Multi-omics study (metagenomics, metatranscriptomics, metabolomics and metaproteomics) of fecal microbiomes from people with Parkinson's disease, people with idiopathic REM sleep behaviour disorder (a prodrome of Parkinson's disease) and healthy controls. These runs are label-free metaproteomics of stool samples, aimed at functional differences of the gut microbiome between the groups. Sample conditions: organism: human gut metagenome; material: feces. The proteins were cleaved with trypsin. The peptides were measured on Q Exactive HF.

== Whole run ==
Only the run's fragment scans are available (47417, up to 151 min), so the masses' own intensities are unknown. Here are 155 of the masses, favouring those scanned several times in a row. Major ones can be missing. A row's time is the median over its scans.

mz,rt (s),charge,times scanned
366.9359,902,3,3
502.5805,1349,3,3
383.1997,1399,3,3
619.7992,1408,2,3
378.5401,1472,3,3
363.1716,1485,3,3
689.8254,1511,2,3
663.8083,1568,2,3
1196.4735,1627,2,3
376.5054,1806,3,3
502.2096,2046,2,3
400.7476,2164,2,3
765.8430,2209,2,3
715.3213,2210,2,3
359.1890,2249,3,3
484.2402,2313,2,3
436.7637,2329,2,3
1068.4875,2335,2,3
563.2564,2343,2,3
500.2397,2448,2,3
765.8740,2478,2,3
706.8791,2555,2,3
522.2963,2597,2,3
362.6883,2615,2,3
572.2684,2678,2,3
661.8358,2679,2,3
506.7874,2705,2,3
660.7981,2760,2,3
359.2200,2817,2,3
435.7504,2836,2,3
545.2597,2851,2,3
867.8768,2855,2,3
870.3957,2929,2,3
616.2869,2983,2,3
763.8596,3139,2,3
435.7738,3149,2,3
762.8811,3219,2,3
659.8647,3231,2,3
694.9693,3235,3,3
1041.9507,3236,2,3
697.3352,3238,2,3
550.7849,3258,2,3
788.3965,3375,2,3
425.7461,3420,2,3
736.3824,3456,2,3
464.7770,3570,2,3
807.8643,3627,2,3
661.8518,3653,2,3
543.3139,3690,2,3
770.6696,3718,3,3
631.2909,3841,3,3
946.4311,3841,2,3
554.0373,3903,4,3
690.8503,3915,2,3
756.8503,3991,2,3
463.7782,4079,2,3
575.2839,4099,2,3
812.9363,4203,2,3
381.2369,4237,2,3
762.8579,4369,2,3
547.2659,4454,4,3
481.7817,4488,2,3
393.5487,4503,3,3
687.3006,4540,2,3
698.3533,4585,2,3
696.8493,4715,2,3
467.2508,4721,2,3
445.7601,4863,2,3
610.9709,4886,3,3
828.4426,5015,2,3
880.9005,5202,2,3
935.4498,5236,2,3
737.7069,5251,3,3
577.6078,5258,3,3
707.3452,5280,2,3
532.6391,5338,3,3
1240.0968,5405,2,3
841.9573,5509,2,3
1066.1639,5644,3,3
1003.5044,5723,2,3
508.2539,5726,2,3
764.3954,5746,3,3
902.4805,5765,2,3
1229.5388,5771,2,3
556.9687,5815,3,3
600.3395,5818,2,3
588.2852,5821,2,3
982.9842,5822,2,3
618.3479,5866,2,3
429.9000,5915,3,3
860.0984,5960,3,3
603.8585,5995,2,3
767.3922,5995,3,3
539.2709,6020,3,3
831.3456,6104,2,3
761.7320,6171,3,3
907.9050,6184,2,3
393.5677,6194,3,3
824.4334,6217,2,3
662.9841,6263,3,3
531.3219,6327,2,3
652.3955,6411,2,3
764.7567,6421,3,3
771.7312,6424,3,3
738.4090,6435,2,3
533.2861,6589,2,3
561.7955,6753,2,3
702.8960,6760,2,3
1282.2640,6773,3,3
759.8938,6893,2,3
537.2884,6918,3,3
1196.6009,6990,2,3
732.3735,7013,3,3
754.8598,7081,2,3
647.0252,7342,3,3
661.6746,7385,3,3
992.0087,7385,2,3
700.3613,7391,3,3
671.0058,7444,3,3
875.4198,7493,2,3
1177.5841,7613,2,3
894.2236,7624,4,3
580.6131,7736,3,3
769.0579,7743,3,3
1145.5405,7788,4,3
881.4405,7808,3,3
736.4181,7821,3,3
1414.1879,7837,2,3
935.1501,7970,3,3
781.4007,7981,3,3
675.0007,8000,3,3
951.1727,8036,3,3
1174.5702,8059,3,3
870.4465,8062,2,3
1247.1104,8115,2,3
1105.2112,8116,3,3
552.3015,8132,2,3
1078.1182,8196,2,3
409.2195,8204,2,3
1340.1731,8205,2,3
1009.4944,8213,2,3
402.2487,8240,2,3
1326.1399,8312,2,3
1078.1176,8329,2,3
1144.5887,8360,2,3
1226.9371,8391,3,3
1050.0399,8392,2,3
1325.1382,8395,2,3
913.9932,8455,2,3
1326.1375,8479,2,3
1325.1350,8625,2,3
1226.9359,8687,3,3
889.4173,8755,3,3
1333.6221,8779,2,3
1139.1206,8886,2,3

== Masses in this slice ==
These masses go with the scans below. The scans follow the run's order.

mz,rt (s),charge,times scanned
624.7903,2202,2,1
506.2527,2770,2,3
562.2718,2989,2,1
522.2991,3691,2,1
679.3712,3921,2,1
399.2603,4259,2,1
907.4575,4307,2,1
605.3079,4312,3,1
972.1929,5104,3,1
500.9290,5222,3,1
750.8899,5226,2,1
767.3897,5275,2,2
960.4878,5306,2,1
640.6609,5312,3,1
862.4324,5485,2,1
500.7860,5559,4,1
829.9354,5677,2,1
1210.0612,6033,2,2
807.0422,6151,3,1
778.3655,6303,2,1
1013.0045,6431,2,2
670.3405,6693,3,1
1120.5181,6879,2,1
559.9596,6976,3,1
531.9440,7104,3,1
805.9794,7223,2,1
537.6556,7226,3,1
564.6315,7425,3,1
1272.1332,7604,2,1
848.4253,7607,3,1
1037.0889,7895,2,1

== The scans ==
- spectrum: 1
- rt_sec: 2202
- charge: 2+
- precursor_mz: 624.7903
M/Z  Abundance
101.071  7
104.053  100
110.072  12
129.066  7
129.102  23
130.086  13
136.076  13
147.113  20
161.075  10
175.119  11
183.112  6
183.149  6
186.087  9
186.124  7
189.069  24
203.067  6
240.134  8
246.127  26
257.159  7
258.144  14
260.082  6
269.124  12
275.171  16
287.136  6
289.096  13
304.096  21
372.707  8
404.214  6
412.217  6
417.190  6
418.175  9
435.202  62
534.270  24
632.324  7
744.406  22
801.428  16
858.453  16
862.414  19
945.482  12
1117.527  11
Fragment matches:
* 101.071 = immonium Q
* 104.053 = immonium M
* 129.102 = y1-H2O
* 130.086 = y1-NH3
* 147.113 = y1
* 161.075 = a2
* 189.069 = b2
* 203.067 = int(DS)
* 257.159 = y2-H2O
* 258.144 = y2-NH3
* 275.171 = y2
* 289.096 = int(C(+57.02)Q)
* 304.096 = b3
* 372.707 = y6 2+
* 417.190 = y3-H2O
* 418.175 = y3-NH3
* 435.202 = y3
* 534.270 = y4
* 744.406 = y6
* 801.428 = y7
* 858.453 = y8
* 945.482 = y9
* 1117.527 = y11
Peptide candidates:
1. MGDSGGPLVC(+57.02)QK [confident, 99%]

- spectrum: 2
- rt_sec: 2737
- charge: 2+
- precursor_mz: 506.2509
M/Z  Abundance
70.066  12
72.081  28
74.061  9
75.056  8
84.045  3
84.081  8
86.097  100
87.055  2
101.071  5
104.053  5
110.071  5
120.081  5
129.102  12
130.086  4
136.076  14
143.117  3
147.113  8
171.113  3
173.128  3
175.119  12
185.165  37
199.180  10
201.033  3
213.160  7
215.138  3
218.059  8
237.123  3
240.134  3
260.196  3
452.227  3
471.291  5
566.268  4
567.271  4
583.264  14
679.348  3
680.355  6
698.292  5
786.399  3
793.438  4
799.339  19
Fragment matches:
* 72.081 = immonium V
* 74.061 = immonium T
* 86.097 = immonium L/I
* 87.055 = immonium N
* 104.053 = immonium M
* 136.076 = immonium Y
* 175.119 = y1
* 185.165 = a2
* 213.160 = b2
* 452.227 = y3
* 583.264 = y4
* 698.292 = y5
* 799.339 = y6
Peptide candidates:
1. LVTDMNYR [confident, 99%]

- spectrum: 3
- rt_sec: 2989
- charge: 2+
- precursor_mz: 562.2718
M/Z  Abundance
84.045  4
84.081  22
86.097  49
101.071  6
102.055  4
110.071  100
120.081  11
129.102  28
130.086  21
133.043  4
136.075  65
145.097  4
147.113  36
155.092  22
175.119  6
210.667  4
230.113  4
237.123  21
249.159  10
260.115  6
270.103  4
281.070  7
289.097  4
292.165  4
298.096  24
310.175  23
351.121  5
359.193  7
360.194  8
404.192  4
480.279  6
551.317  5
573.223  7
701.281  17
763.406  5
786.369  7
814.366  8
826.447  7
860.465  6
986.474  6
Fragment matches:
* 84.081 = immonium K-NH3
* 86.097 = immonium L/I
* 110.071 = immonium H
* 120.081 = immonium F
* 129.102 = y1-H2O
* 130.086 = y1-NH3
* 133.043 = immonium C(cam)
* 136.075 = immonium Y
* 147.113 = y1
* 270.103 = a2
* 289.097 = int(C(+57.02)AG)
* 292.165 = y2-H2O
* 298.096 = b2
* 310.175 = y2
* 351.121 = b3-H2O
* 480.279 = y4
* 551.317 = y5
* 573.223 = b5
* 701.281 = b7
* 786.369 = a8
* 814.366 = b8
* 826.447 = y8
* 986.474 = y9
Peptide candidates:
1. HC(+57.02)AGFAGLYK [confident, 99%]

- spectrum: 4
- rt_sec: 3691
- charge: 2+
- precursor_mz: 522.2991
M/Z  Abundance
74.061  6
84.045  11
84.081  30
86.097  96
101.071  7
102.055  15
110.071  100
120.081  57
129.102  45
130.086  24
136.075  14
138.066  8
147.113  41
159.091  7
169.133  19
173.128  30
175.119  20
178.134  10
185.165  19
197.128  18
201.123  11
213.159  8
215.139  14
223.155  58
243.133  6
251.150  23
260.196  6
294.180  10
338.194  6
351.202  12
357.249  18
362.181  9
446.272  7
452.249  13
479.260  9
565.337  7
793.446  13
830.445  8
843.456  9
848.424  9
Fragment matches:
* 74.061 = immonium T
* 84.045 = immonium E-H2O
* 84.081 = immonium K-NH3
* 86.097 = immonium L/I
* 102.055 = immonium E
* 110.071 = immonium H
* 120.081 = immonium F
* 129.102 = y1-H2O
* 130.086 = y1-NH3
* 147.113 = y1
* 185.165 = int(VL-CO)
* 197.128 = int(LT-H2O)
* 213.159 = int(VL)
* 215.139 = int(LT)
* 223.155 = a2
* 243.133 = int(IE)
* 251.150 = b2
* 294.180 = y2
* 338.194 = b6-H2O 2+
* 351.202 = y3
* 362.181 = b3-H2O
* 452.249 = y4
* 479.260 = b4
* 565.337 = y5
* 793.446 = y7
Peptide candidates:
1. HIEVLTGFK [confident, 99%]

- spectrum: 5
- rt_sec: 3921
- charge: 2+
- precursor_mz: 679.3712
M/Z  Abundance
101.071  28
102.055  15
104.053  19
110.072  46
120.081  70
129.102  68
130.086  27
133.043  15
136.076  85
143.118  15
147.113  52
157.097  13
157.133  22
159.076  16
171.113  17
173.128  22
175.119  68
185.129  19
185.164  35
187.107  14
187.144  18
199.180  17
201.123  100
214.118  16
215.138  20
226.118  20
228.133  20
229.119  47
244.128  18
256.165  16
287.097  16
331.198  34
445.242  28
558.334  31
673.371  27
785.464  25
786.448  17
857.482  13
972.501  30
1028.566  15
Fragment matches:
* 101.071 = immonium Q
* 129.102 = y1-H2O
* 130.086 = y1-NH3
* 147.113 = y1
* 201.123 = a2
* 226.118 = int(GSV-H2O)
* 229.119 = b2
* 244.128 = int(GSV)
* 331.198 = y3
* 445.242 = y4
* 558.334 = y5
* 785.464 = y7
* 1028.566 = y10
Peptide candidates:
1. DLTGSVVQINPSK [confident, 99%]

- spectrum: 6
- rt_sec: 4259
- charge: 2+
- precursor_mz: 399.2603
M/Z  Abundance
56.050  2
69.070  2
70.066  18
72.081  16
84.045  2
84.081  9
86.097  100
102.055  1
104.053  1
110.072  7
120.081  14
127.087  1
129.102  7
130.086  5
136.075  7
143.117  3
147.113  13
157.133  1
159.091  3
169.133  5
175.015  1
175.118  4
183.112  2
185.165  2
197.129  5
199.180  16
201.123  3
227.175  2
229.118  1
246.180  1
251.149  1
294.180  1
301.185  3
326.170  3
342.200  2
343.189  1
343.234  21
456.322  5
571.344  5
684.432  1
Fragment matches:
* 70.066 = immonium P
* 72.081 = immonium V
* 84.081 = immonium K-NH3
* 86.097 = immonium L/I
* 129.102 = y1-H2O
* 130.086 = y1-NH3
* 147.113 = y1
* 169.133 = int(PV-CO)
* 197.129 = int(PV)
* 199.180 = a2
* 201.123 = int(LD-CO)
* 227.175 = b2
* 229.118 = int(LD)
* 246.180 = y2
* 326.170 = int(DIP)
* 342.200 = b3
* 343.234 = y3
* 456.322 = y4
* 571.344 = y5
* 684.432 = y6
Peptide candidates:
1. ILDIPVK [fairly confident, 95%]

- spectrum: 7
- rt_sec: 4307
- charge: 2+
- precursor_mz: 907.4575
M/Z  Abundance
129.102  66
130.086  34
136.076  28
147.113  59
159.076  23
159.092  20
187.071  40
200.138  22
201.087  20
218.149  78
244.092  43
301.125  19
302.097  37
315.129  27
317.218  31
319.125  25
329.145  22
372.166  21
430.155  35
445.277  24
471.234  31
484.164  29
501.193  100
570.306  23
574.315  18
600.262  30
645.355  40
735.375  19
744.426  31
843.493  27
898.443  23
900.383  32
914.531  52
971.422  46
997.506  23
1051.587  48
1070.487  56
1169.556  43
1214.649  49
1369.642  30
Fragment matches:
* 129.102 = y1-H2O
* 130.086 = y1-NH3
* 136.076 = immonium Y
* 147.113 = y1
* 159.076 = a2
* 187.071 = b2
* 200.138 = y2-H2O
* 201.087 = int(AE)
* 218.149 = y2
* 244.092 = int(DQ)
* 302.097 = b3
* 315.129 = int(ADQ)
* 317.218 = y3
* 329.145 = int(AEQ)
* 372.166 = int(YHA)
* 430.155 = b4
* 445.277 = y4
* 471.234 = int(AVYH)
* 484.164 = b5-NH3
* 501.193 = b5
* 574.315 = y5
* 600.262 = b6
* 645.355 = y6
* 744.426 = y7
* 843.493 = y8
* 898.443 = precursor-H2O 2+
* 900.383 = b8
* 914.531 = y9
* 971.422 = b9
* 1051.587 = y10
* 1070.487 = b10
* 1169.556 = b11
* 1214.649 = y11
* 1369.642 = b13
Peptide candidates:
1. DADQAVYHAVVAEQVAK [confident, 99%]

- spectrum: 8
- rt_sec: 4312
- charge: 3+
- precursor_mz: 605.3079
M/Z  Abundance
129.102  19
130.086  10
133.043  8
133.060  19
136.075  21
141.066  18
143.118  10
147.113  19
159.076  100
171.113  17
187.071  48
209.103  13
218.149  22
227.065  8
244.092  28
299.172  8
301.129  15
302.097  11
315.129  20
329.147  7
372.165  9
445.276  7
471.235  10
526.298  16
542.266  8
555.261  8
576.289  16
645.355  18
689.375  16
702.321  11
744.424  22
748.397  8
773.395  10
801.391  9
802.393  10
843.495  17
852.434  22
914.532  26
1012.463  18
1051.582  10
Same neutral mass as scan 7, at another charge and at about the same time. The peaks in common include that scan's y1, y2, y4, y6, y7, y8, y9 and y10.
Fragment matches:
* 129.102 = y1-H2O
* 130.086 = y1-NH3
* 136.075 = immonium Y
* 143.118 = int(AV-CO)
* 147.113 = y1
* 159.076 = a2
* 171.113 = int(AV)
* 187.071 = b2
* 209.103 = int(HA)
* 218.149 = y2
* 244.092 = int(DQ)
* 299.172 = int(QAV)
* 301.129 = int(YH)
* 302.097 = b3
* 315.129 = int(ADQ)
* 329.147 = int(AEQ)
* 372.165 = int(YHA)
* 445.276 = y4
* 471.235 = int(AVYH)
* 526.298 = y10 2+
* 645.355 = y6
* 744.424 = y7
* 748.397 = y14-NH3 2+
* 843.495 = y8
* 914.532 = y9
* 1051.582 = y10
Peptide candidates:
1. DADQAVYHAVVAEQVAK [confident, 99%]

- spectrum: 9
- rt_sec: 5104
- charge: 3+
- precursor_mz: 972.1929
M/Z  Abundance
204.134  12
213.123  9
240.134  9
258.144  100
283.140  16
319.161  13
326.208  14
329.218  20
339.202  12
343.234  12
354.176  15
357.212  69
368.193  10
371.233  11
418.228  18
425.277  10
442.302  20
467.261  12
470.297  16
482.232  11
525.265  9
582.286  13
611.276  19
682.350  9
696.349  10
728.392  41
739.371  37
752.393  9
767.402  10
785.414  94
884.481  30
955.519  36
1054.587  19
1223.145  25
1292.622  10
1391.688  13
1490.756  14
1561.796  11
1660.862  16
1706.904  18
Fragment matches:
* 204.134 = y2
* 240.134 = b3-H2O
* 258.144 = b3
* 283.140 = int(PGQ)
* 319.161 = y3
* 329.218 = a4
* 339.202 = b4-H2O
* 354.176 = int(PQQ)
* 357.212 = b4
* 418.228 = y4
* 442.302 = a5
* 470.297 = b5
* 482.232 = int(PGQAQ)
* 525.265 = int(PGGVVD)
* 611.276 = int(PGQAQE)
* 728.392 = y8
* 767.402 = y9-H2O
* 785.414 = y9
* 884.481 = y10
* 955.519 = y11
* 1054.587 = y12
* 1223.145 = y25 2+
* 1706.904 = y18
Peptide candidates:
1. SGIVLPGQAQEKPQQAEVVAVGPGGVVDGK [fairly confident, 90%]

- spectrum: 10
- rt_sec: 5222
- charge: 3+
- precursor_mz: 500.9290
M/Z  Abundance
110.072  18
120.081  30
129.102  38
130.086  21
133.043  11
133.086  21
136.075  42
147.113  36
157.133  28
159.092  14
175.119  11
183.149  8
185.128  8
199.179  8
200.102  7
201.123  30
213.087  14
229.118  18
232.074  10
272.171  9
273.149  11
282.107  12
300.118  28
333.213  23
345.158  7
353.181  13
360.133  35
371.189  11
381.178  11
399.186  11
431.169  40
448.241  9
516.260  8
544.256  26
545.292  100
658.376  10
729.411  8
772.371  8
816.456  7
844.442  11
Fragment matches:
* 129.102 = y1-H2O
* 130.086 = y1-NH3
* 133.043 = a1
* 147.113 = y1
* 157.133 = int(AL-CO)
* 185.128 = int(AL)
* 200.102 = int(AQ)
* 201.123 = int(ID-CO)
* 213.087 = int(PD)
* 229.118 = int(ID)
* 232.074 = b2
* 273.149 = y5 2+
* 282.107 = int(PDS-H2O)
* 300.118 = int(PDS)
* 333.213 = y3
* 360.133 = b3
* 399.186 = int(PDSV)
* 431.169 = b4
* 448.241 = y4
* 516.260 = a5
* 544.256 = b5
* 545.292 = y5
* 658.376 = y6
* 729.411 = y7
* 772.371 = b7
* 844.442 = y8
Peptide candidates:
1. C(+57.02)AQALIDAIPDSVK [confident, 99%]

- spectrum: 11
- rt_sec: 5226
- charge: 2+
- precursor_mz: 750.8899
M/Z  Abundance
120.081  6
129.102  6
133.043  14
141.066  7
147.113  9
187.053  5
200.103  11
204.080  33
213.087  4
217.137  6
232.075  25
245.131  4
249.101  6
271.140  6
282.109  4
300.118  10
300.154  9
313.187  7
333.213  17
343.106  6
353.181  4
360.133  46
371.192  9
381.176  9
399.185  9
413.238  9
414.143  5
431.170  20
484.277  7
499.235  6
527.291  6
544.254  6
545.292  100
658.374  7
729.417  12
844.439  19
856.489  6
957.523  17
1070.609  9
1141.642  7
Same neutral mass as scan 10, at another charge and at about the same time. The peaks in common include scan 10's b4, b5, y1, y3, y5, y6, y7 and y8.
Fragment matches:
* 129.102 = y1-H2O
* 133.043 = a1
* 147.113 = y1
* 200.103 = int(AQ)
* 204.080 = a2
* 213.087 = int(PD)
* 232.075 = b2
* 271.140 = int(AQA)
* 282.109 = int(PDS-H2O)
* 300.118 = int(PDS)
* 300.154 = int(IDA)
* 313.187 = int(QAL)
* 333.213 = y3
* 343.106 = b3-NH3
* 360.133 = b3
* 399.185 = int(PDSV)
* 413.238 = int(ALID)
* 414.143 = b4-NH3
* 431.170 = b4
* 544.254 = b5
* 545.292 = y5
* 658.374 = y6
* 729.417 = y7
* 844.439 = y8
* 957.523 = y9
* 1070.609 = y10
* 1141.642 = y11
Peptide candidates:
1. C(+57.02)AQALIDAIPDSVK [confident, 99%]

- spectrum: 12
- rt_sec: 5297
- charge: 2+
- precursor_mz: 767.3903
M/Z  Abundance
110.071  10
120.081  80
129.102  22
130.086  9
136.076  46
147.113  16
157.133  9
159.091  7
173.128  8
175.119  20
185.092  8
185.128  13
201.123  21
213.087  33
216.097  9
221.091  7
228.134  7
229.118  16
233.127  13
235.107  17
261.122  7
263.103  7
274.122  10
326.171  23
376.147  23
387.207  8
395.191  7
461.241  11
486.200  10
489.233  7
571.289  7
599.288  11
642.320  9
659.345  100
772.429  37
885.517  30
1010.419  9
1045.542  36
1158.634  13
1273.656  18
Fragment matches:
* 136.076 = immonium Y
* 175.119 = y1
* 185.092 = int(PS)
* 201.123 = int(DL-CO)
* 213.087 = int(PD)
* 229.118 = int(DL)
* 233.127 = a2
* 261.122 = b2
* 274.122 = int(LC(+57.02))
* 326.171 = int(PDL)
* 376.147 = b3
* 387.207 = int(LC(+57.02)L)
* 461.241 = a4
* 486.200 = int(PDLC(+57.02))
* 489.233 = b4
* 599.288 = int(PDLC(+57.02)L)
* 642.320 = y6-NH3
* 659.345 = y6
* 772.429 = y7
* 885.517 = y8
* 1045.542 = y9
* 1158.634 = y10
* 1273.656 = y11
Peptide candidates:
1. YPDLC(+57.02)LLPSAQTR [confident, 99%]

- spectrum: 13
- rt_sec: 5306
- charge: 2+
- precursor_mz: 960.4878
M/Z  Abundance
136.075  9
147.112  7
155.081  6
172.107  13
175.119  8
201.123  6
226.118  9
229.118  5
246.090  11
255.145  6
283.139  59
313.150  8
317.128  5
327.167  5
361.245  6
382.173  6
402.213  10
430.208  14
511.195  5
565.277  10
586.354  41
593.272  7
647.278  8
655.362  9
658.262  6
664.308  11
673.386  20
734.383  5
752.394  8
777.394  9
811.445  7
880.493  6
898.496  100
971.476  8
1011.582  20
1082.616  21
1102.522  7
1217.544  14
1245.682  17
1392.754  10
Fragment matches:
* 136.075 = immonium Y
* 147.112 = y1
* 155.081 = int(PG)
* 226.118 = int(PQ)
* 246.090 = b2
* 283.139 = int(PGQ)
* 313.150 = int(PQS)
* 327.167 = int(PQT)
* 361.245 = y3
* 382.173 = int(FYA)
* 430.208 = int(PGQF)
* 511.195 = b5-NH3
* 586.354 = y5
* 593.272 = int(PGQFY)
* 658.262 = b6-NH3
* 664.308 = int(PGQFYA)
* 673.386 = y6
* 752.394 = y13-NH3 2+
* 880.493 = y8-H2O
* 898.496 = y8
* 1011.582 = y9
* 1082.616 = y10
* 1245.682 = y11
* 1392.754 = y12
Peptide candidates:
1. MNPGQFYALPQSPQTLK [confident, 99%]

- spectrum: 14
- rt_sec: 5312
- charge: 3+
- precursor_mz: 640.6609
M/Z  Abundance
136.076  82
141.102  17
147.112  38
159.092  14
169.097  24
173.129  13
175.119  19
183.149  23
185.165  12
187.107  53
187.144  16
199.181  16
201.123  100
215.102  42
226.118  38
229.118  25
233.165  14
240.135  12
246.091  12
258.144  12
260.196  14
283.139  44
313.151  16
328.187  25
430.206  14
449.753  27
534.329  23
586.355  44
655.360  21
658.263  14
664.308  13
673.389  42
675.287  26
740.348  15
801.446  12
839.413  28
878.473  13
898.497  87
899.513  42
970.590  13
The same neutral mass as scan 13, in a different charge state and at about the same time. The peaks in common include that scan's b2, y1, y5, y6 and y8.
Fragment matches:
* 136.076 = immonium Y
* 147.112 = y1
* 246.091 = b2
* 260.196 = y2
* 283.139 = int(PGQ)
* 313.151 = int(PQS)
* 430.206 = int(PGQF)
* 449.753 = y8 2+
* 586.355 = y5
* 658.263 = b6-NH3
* 664.308 = int(PGQFYA)
* 673.389 = y6
* 675.287 = b6
* 801.446 = y7
* 898.497 = y8
Peptide candidates:
1. MNPGQFYALPQSPQTLK [confident, 99%]

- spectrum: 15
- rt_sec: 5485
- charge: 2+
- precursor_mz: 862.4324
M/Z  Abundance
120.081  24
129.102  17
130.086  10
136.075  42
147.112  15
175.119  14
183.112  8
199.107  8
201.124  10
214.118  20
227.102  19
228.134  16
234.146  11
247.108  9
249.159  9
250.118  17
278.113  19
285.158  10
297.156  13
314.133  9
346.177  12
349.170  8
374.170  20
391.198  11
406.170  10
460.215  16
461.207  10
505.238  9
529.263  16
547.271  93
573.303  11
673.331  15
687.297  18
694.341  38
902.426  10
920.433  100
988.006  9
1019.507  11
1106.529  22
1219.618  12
Fragment matches:
* 120.081 = immonium F
* 129.102 = y1-H2O
* 130.086 = y1-NH3
* 136.075 = immonium Y
* 147.112 = y1
* 183.112 = int(LS-H2O)
* 199.107 = int(PT)
* 201.124 = int(LS)
* 214.118 = int(VN)
* 227.102 = int(PE)
* 228.134 = b3
* 234.146 = y2
* 250.118 = int(NY-CO)
* 278.113 = int(NY)
* 314.133 = int(PTD)
* 346.177 = int(FPT)
* 349.170 = y3
* 374.170 = int(PEF)
* 391.198 = int(NYL)
* 505.238 = b5
* 529.263 = y5-H2O
* 547.271 = y5
* 687.297 = int(PEFPTD)
* 694.341 = y6
* 902.426 = y8-H2O
* 920.433 = y8
* 1019.507 = y9
* 1106.529 = y10
* 1219.618 = y11
Peptide candidates:
1. GAVNYLSVPEFPTDSK [confident, 98%]

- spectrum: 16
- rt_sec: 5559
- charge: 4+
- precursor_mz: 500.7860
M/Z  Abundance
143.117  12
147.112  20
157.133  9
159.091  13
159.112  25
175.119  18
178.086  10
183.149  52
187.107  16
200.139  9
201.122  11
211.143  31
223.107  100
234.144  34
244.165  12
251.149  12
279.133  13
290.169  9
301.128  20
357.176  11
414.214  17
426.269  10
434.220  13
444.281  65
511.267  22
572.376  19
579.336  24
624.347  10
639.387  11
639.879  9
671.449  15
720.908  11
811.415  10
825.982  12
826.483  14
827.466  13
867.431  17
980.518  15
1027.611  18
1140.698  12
Fragment matches:
* 147.112 = y1
* 159.112 = a2
* 187.107 = b2
* 234.144 = y2
* 357.176 = int(IEN)
* 414.214 = int(IYH)
* 426.269 = y4-H2O
* 444.281 = y4
* 511.267 = int(PIYH)
* 572.376 = y5
* 624.347 = int(PIYHI)
* 639.387 = y11 2+
* 671.449 = y6
* 720.908 = y12 2+
* 825.982 = y14 2+
* 826.483 = y14 2+ isotope
* 1027.611 = y9
* 1140.698 = y10
Peptide candidates:
1. VSYPIYHIENIVKPISK [confident, 99%]

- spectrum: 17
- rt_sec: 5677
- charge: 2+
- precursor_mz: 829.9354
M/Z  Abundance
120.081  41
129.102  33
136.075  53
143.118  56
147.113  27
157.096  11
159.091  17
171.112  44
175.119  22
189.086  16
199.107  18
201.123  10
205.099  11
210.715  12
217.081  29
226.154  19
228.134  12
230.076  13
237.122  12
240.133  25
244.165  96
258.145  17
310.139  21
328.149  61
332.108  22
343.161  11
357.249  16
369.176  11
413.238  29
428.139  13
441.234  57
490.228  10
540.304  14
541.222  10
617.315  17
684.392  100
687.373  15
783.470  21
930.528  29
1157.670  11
Fragment matches:
* 120.081 = immonium F
* 129.102 = y1-H2O
* 143.118 = a2
* 147.113 = y1
* 171.112 = b2
* 189.086 = int(SE-CO)
* 199.107 = int(PT)
* 201.123 = int(LS)
* 217.081 = int(SE)
* 226.154 = y2-H2O
* 228.134 = int(GGL)
* 230.076 = int(DGG)
* 240.133 = b3-H2O
* 244.165 = y2
* 258.145 = b3
* 310.139 = int(PTE-H2O)
* 328.149 = int(PTE)
* 332.108 = int(SED)
* 343.161 = int(DGGL)
* 357.249 = y3
* 369.176 = b4-H2O
* 441.234 = int(PTEI)
* 541.222 = b6-H2O
* 684.392 = y6
* 930.528 = y8
Peptide candidates:
1. GLSEDGGLFVPTEIPK [confident, 99%]

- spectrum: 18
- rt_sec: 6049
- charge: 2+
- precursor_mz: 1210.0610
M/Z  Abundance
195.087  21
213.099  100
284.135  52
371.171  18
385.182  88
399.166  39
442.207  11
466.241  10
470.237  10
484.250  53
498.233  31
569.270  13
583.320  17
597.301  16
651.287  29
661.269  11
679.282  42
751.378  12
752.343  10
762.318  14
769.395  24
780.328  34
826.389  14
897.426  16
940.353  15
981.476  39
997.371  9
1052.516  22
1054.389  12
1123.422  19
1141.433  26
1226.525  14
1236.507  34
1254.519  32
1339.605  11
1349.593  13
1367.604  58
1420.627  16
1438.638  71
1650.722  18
Fragment matches:
* 195.087 = y2-H2O
* 213.099 = y2
* 284.135 = y3
* 385.182 = y4
* 399.166 = int(PDW)
* 466.241 = y5-H2O
* 484.250 = y5
* 498.233 = int(PDWV)
* 583.320 = y6
* 597.301 = int(PDWVV)
* 651.287 = a6
* 661.269 = b6-H2O
* 679.282 = b6
* 762.318 = b7-H2O
* 769.395 = y7
* 780.328 = b7
* 940.353 = b8
* 981.476 = y9
* 997.371 = b9
* 1052.516 = y10
* 1123.422 = b11-H2O
* 1141.433 = b11
* 1226.525 = a12
* 1236.507 = b12-H2O
* 1254.519 = b12
* 1339.605 = a13
* 1349.593 = b13-H2O
* 1367.604 = b13
* 1420.627 = b14-H2O
* 1438.638 = b14
* 1650.722 = b16
Peptide candidates:
1. SGSFYHTC(+57.02)GGSLIAPDWVVTAGH [confident, 99%]

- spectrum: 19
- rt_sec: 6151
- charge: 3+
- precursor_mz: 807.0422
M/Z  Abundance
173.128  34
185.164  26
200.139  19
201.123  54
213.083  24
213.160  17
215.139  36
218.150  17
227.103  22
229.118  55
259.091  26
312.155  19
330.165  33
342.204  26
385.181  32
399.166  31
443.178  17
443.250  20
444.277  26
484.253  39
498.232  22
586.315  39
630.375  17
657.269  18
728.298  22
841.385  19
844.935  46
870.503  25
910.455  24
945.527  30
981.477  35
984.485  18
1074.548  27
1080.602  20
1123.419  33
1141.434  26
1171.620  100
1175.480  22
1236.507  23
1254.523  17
The same neutral mass as scan 18, in a different charge state, but 2 min later. Recurring here: scan 18's b11, b12, y4, y5 and y9.
Fragment matches:
* 385.181 = y4
* 484.253 = y5
* 981.477 = y9
* 1123.419 = b11-H2O
* 1141.434 = b11
* 1236.507 = b12-H2O
* 1254.523 = b12
Peptide candidates:
1. SGSFYHTC(+57.02)GGSLIAPDWVVTAGH [tentative, 60%]

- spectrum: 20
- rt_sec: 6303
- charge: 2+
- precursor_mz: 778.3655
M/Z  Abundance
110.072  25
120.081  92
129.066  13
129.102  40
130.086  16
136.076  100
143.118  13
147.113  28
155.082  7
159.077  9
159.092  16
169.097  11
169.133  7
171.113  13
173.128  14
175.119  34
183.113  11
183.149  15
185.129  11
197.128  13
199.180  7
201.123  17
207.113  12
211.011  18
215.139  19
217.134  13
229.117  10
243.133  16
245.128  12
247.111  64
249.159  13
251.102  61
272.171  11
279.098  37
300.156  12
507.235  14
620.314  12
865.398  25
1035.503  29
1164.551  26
Fragment matches:
* 136.076 = immonium Y
* 175.119 = y1
* 251.102 = a2
* 279.098 = b2
* 300.156 = int(IEG)
* 507.235 = y4
* 620.314 = y5
* 865.398 = y7
* 1035.503 = y9
* 1164.551 = y10
Peptide candidates:
1. DYIEGLNMLSNMR [confident, 99%]

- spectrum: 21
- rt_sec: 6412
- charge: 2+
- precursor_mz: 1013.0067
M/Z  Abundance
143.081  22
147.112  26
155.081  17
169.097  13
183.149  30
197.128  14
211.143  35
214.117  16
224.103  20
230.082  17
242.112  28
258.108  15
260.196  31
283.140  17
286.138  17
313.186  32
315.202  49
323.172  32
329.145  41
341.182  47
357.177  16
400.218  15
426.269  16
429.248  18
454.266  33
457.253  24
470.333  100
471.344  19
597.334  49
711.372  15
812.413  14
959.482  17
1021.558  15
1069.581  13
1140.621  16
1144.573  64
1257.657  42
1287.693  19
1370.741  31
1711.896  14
Fragment matches:
* 143.081 = b2
* 147.112 = y1
* 214.117 = b3
* 258.108 = int(AAD)
* 260.196 = y2
* 286.138 = int(ADV)
* 329.145 = b4
* 357.177 = int(DQL)
* 470.333 = y4
* 1069.581 = y9
* 1140.621 = y10
* 1287.693 = y11
Peptide candidates:
1. AAADVYM(+15.99)FANDQLEPLIK [confident, 99%]

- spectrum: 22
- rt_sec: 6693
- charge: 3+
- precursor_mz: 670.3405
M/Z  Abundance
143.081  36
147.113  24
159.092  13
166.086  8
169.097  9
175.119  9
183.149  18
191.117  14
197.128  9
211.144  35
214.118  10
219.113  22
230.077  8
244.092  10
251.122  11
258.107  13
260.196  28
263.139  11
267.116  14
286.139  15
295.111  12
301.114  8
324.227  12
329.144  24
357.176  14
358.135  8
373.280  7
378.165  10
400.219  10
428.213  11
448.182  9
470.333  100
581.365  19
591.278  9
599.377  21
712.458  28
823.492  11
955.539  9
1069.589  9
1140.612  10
Relative to scan 21, the neutral mass is about 16.00 Da lighter. The peaks in common include scan 21's b2, b3, b4, y1, y2, y4 and y9.
Fragment matches:
* 143.081 = b2
* 147.113 = y1
* 183.149 = int(PL-CO)
* 191.117 = int(FA-CO)
* 211.144 = int(PL)
* 214.118 = b3
* 219.113 = int(FA)
* 230.077 = int(ND)
* 244.092 = int(DQ)
* 258.107 = int(AAD)
* 260.196 = y2
* 263.139 = int(VY)
* 267.116 = int(YM-CO)
* 286.139 = int(ADV)
* 295.111 = int(YM)
* 301.114 = int(AND)
* 324.227 = int(PLI)
* 329.144 = b4
* 357.176 = int(DQL)
* 358.135 = int(NDQ)
* 373.280 = y3
* 378.165 = int(DVY)
* 400.219 = a5
* 428.213 = b5
* 448.182 = int(FAND)
* 470.333 = y4
* 581.365 = y5-H2O
* 591.278 = b6
* 599.377 = y5
* 712.458 = y6
* 823.492 = y7-NH3
* 955.539 = y8
* 1069.589 = y9
Peptide candidates:
1. AAADVYMFANDQLEPLIK [confident, 99%]

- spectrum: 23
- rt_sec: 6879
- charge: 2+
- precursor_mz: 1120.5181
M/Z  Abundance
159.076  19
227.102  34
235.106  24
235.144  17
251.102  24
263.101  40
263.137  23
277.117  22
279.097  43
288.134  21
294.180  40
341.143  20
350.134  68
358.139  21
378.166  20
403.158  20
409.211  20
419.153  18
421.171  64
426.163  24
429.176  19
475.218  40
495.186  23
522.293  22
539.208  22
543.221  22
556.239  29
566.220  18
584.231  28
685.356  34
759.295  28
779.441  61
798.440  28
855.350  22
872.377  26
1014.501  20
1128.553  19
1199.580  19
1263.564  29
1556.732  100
Fragment matches:
* 159.076 = b2
* 288.134 = b3-H2O
* 294.180 = y2
* 350.134 = int(SFD)
* 378.166 = int(DYV)
* 403.158 = b4-H2O
* 409.211 = y3
* 421.171 = b4
* 426.163 = int(FDY)
* 429.176 = int(PEMA)
* 475.218 = int(DYVP)
* 522.293 = y4
* 543.221 = int(PEMAN)
* 556.239 = a5
* 566.220 = b5-H2O
* 584.231 = b5
* 685.356 = y5
* 798.440 = y6
* 1014.501 = y8
* 1128.553 = y9
* 1199.580 = y10
* 1556.732 = y13
Peptide candidates:
1. ASFDYVPEMANSELYLDFK at M+1 [confident, 99%]

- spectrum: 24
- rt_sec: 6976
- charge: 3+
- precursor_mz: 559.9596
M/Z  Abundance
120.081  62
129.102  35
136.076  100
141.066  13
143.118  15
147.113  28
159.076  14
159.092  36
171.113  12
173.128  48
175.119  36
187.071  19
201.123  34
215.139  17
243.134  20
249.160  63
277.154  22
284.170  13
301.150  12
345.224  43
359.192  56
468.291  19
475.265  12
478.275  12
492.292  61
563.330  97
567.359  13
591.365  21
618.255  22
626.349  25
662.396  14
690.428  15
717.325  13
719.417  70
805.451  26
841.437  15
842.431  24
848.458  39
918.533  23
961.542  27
Fragment matches:
* 120.081 = immonium F
* 143.118 = int(AV-CO)
* 159.076 = a2
* 171.113 = int(AV)
* 175.119 = y1
* 187.071 = b2
* 215.139 = int(LE-CO)
* 243.134 = int(LE)
* 301.150 = int(TQA)
* 345.224 = y3
* 475.265 = y4-NH3
* 492.292 = y4
* 563.330 = y5
* 618.255 = b6
* 662.396 = y6
* 717.325 = b7
* 719.417 = y7
* 848.458 = y8
* 961.542 = y9
Peptide candidates:
1. ADMTQAVLEGVAFGLR [confident, 99%]

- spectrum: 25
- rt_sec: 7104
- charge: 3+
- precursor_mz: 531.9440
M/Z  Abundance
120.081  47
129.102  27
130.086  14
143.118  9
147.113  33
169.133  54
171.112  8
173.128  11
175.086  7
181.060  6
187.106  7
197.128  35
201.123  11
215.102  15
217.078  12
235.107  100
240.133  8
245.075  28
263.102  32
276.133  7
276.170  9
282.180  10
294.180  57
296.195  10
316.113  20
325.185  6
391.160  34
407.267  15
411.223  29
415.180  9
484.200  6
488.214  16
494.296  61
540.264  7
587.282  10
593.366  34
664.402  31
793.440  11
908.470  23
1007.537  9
Fragment matches:
* 120.081 = immonium F
* 129.102 = y1-H2O
* 130.086 = y1-NH3
* 143.118 = int(AV-CO)
* 147.113 = y1
* 169.133 = int(PV-CO)
* 171.112 = int(AV)
* 173.128 = int(SL-CO)
* 187.106 = int(VS)
* 197.128 = int(PV)
* 201.123 = int(SL)
* 215.102 = int(VD)
* 235.107 = a2
* 245.075 = int(DE)
* 263.102 = b2
* 276.133 = int(FQ)
* 276.170 = y2-H2O
* 294.180 = y2
* 296.195 = int(PVV)
* 316.113 = int(DEA)
* 325.185 = int(QPV)
* 391.160 = b3
* 407.267 = y3
* 411.223 = int(PVVD)
* 415.180 = int(VDEA)
* 488.214 = b4
* 494.296 = y4
* 540.264 = int(PVVDE)
* 587.282 = b5
* 593.366 = y5
* 664.402 = y6
* 793.440 = y7
* 908.470 = y8
* 1007.537 = y9
Peptide candidates:
1. DFQPVVDEAVSLFK [confident, 99%]

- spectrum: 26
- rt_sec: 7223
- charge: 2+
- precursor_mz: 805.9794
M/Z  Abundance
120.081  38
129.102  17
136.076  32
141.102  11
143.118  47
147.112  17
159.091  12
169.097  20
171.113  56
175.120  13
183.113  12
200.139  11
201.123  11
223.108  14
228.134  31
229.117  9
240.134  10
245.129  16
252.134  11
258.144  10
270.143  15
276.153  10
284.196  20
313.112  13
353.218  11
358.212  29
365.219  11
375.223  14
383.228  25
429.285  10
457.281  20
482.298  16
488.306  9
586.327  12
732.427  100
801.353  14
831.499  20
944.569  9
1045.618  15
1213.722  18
Fragment matches:
* 120.081 = immonium F
* 129.102 = y1-H2O
* 141.102 = int(PA-CO)
* 143.118 = a2
* 147.112 = y1
* 169.097 = int(PA)
* 171.113 = b2
* 200.139 = int(LN-CO)
* 201.123 = int(VE-CO)
* 228.134 = int(LN)
* 229.117 = int(VE)
* 245.129 = int(PF)
* 252.134 = int(PAT-H2O)
* 258.144 = y2-H2O
* 270.143 = int(PAT)
* 276.153 = y2
* 284.196 = b3
* 358.212 = int(PFL)
* 375.223 = y3
* 383.228 = int(PATL)
* 457.281 = int(LVPF)
* 482.298 = int(PATLV)
* 488.306 = y4
* 732.427 = y6
* 831.499 = y7
* 944.569 = y8
* 1045.618 = y9
* 1213.722 = y11
Peptide candidates:
1. AVLNPATLVPFLVEK [confident, 99%]

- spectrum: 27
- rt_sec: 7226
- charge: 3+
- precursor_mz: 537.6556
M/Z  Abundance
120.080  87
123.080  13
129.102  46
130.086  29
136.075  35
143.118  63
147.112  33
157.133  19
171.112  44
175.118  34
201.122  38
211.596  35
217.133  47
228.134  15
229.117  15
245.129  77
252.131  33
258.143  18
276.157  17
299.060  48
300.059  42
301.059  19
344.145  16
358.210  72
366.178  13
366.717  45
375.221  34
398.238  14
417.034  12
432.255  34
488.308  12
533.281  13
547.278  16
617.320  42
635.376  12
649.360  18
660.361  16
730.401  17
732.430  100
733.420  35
Same neutral mass as scan 26, in a different charge state and at about the same time. Recurring here: that scan's b2, y1, y2, y3, y4 and y6.
Fragment matches:
* 120.080 = immonium F
* 129.102 = y1-H2O
* 130.086 = y1-NH3
* 143.118 = a2
* 147.112 = y1
* 171.112 = b2
* 201.122 = int(VE-CO)
* 217.133 = int(PF-CO)
* 228.134 = int(LN)
* 229.117 = int(VE)
* 245.129 = int(PF)
* 258.143 = y2-H2O
* 276.157 = y2
* 358.210 = y6-NH3 2+
* 366.717 = y6 2+
* 375.221 = y3
* 398.238 = b4
* 488.308 = y4
* 635.376 = y5
* 649.360 = b7-H2O
* 732.430 = y6
Peptide candidates:
1. AVLNPATLVPFLVEK [confident, 99%]

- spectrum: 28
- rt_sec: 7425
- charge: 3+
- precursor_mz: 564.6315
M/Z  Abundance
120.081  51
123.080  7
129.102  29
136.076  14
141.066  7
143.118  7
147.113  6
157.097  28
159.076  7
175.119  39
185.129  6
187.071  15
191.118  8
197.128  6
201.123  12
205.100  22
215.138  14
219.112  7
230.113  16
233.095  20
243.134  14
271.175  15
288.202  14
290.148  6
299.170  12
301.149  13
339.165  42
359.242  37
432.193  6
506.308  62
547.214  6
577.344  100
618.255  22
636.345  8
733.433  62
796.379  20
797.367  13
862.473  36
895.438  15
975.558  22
Fragment matches: no assignments
Peptide candidates: none found

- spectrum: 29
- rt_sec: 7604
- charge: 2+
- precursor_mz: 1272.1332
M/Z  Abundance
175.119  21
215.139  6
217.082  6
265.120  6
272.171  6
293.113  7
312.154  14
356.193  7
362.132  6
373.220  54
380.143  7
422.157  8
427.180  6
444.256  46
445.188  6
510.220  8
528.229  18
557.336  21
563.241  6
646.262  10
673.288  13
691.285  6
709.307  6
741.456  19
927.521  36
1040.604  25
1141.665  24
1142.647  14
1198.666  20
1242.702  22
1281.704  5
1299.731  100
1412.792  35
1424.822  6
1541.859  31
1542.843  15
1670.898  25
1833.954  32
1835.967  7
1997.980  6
Fragment matches:
* 175.119 = y1
* 215.139 = int(TL)
* 217.082 = b2
* 265.120 = int(TY)
* 293.113 = int(YE)
* 312.154 = b3-H2O
* 356.193 = y3-NH3
* 362.132 = int(DTY-H2O)
* 373.220 = y3
* 380.143 = int(DTY)
* 422.157 = int(YEE)
* 427.180 = b4-H2O
* 444.256 = y4
* 445.188 = b4
* 528.229 = b5-H2O
* 557.336 = y5
* 691.285 = b6-H2O
* 709.307 = b6
* 741.456 = y7
* 927.521 = y9
* 1040.604 = y10
* 1141.665 = y11
* 1242.702 = y12
* 1281.704 = y13-H2O
* 1299.731 = y13
* 1412.792 = y14
* 1541.859 = y15
* 1670.898 = y16
* 1833.954 = y17
Peptide candidates:
1. ESLDTYYEELGTTLGEALLAPTR at M+1 [confident, 99%]

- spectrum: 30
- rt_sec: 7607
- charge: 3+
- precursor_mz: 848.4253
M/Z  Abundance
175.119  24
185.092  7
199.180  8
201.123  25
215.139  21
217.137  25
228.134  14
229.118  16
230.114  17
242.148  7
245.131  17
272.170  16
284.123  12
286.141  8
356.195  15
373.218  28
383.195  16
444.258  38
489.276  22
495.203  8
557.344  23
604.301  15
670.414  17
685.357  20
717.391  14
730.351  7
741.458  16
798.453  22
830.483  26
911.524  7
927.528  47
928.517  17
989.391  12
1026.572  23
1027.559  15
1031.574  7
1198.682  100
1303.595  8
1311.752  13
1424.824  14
Fragment matches:
* 175.119 = y1
* 356.195 = y3-NH3
* 373.218 = y3
* 444.258 = y4
* 557.344 = y5
* 670.414 = y6
* 741.458 = y7
* 927.528 = y9
Peptide candidates:
1. ESLDTYYEELGTTLGEALLAPTR at M+1 [fairly confident, 90%]

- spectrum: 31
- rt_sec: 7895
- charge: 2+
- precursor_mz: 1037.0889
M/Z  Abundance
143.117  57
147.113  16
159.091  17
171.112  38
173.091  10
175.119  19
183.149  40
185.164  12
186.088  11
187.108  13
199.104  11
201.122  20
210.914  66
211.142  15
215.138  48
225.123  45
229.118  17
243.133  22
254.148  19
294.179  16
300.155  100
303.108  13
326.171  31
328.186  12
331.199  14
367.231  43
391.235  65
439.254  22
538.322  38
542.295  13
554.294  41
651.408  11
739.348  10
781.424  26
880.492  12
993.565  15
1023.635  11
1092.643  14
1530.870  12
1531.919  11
Fragment matches:
* 143.117 = int(LG-CO)
* 147.113 = y1
* 171.112 = int(LG)
* 183.149 = int(PI-CO)
* 201.122 = int(ID-CO)
* 211.142 = int(PI)
* 215.138 = a2
* 225.123 = b2-H2O
* 229.118 = int(ID)
* 243.133 = b2
* 294.179 = y2
* 300.155 = b3
* 326.171 = int(PID)
* 328.186 = int(DLV)
* 391.235 = y3
* 439.254 = int(PIDL)
* 538.322 = y9-NH3 2+
* 554.294 = y4
* 651.408 = int(PIDLVI)
* 781.424 = y6
* 880.492 = y7
* 993.565 = y8
* 1092.643 = y9
* 1530.870 = y13
Peptide candidates:
1. ELGIEPIDLVIVNLYPFK at M+1 [confident, 99%]

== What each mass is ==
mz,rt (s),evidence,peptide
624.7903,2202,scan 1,MGDSGGPLVC(+57.02)QK
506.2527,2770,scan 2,LVTDMNYR
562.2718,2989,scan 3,HC(+57.02)AGFAGLYK
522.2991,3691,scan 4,HIEVLTGFK
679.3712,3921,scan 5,DLTGSVVQINPSK
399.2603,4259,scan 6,ILDIPVK
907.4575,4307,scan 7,DADQAVYHAVVAEQVAK
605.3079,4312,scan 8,DADQAVYHAVVAEQVAK
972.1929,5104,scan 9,SGIVLPGQAQEKPQQAEVVAVGPGGVVDGK
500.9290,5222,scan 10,C(+57.02)AQALIDAIPDSVK
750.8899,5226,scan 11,C(+57.02)AQALIDAIPDSVK
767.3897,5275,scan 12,YPDLC(+57.02)LLPSAQTR
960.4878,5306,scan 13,MNPGQFYALPQSPQTLK
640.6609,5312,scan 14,MNPGQFYALPQSPQTLK
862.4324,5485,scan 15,GAVNYLSVPEFPTDSK
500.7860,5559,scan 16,VSYPIYHIENIVKPISK
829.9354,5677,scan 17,GLSEDGGLFVPTEIPK
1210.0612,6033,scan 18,SGSFYHTC(+57.02)GGSLIAPDWVVTAGH
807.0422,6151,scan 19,SGSFYHTC(+57.02)GGSLIAPDWVVTAGH (uncertain)
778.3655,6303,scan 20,DYIEGLNMLSNMR
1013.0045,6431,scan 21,AAADVYM(+15.99)FANDQLEPLIK
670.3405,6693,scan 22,AAADVYMFANDQLEPLIK
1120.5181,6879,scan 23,ASFDYVPEMANSELYLDFK at M+1
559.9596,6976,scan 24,ADMTQAVLEGVAFGLR
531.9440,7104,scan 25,DFQPVVDEAVSLFK
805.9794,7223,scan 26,AVLNPATLVPFLVEK
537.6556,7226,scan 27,AVLNPATLVPFLVEK
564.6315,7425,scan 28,unknown
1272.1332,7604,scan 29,ESLDTYYEELGTTLGEALLAPTR at M+1
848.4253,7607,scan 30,ESLDTYYEELGTTLGEALLAPTR at M+1
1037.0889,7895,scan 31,ELGIEPIDLVIVNLYPFK at M+1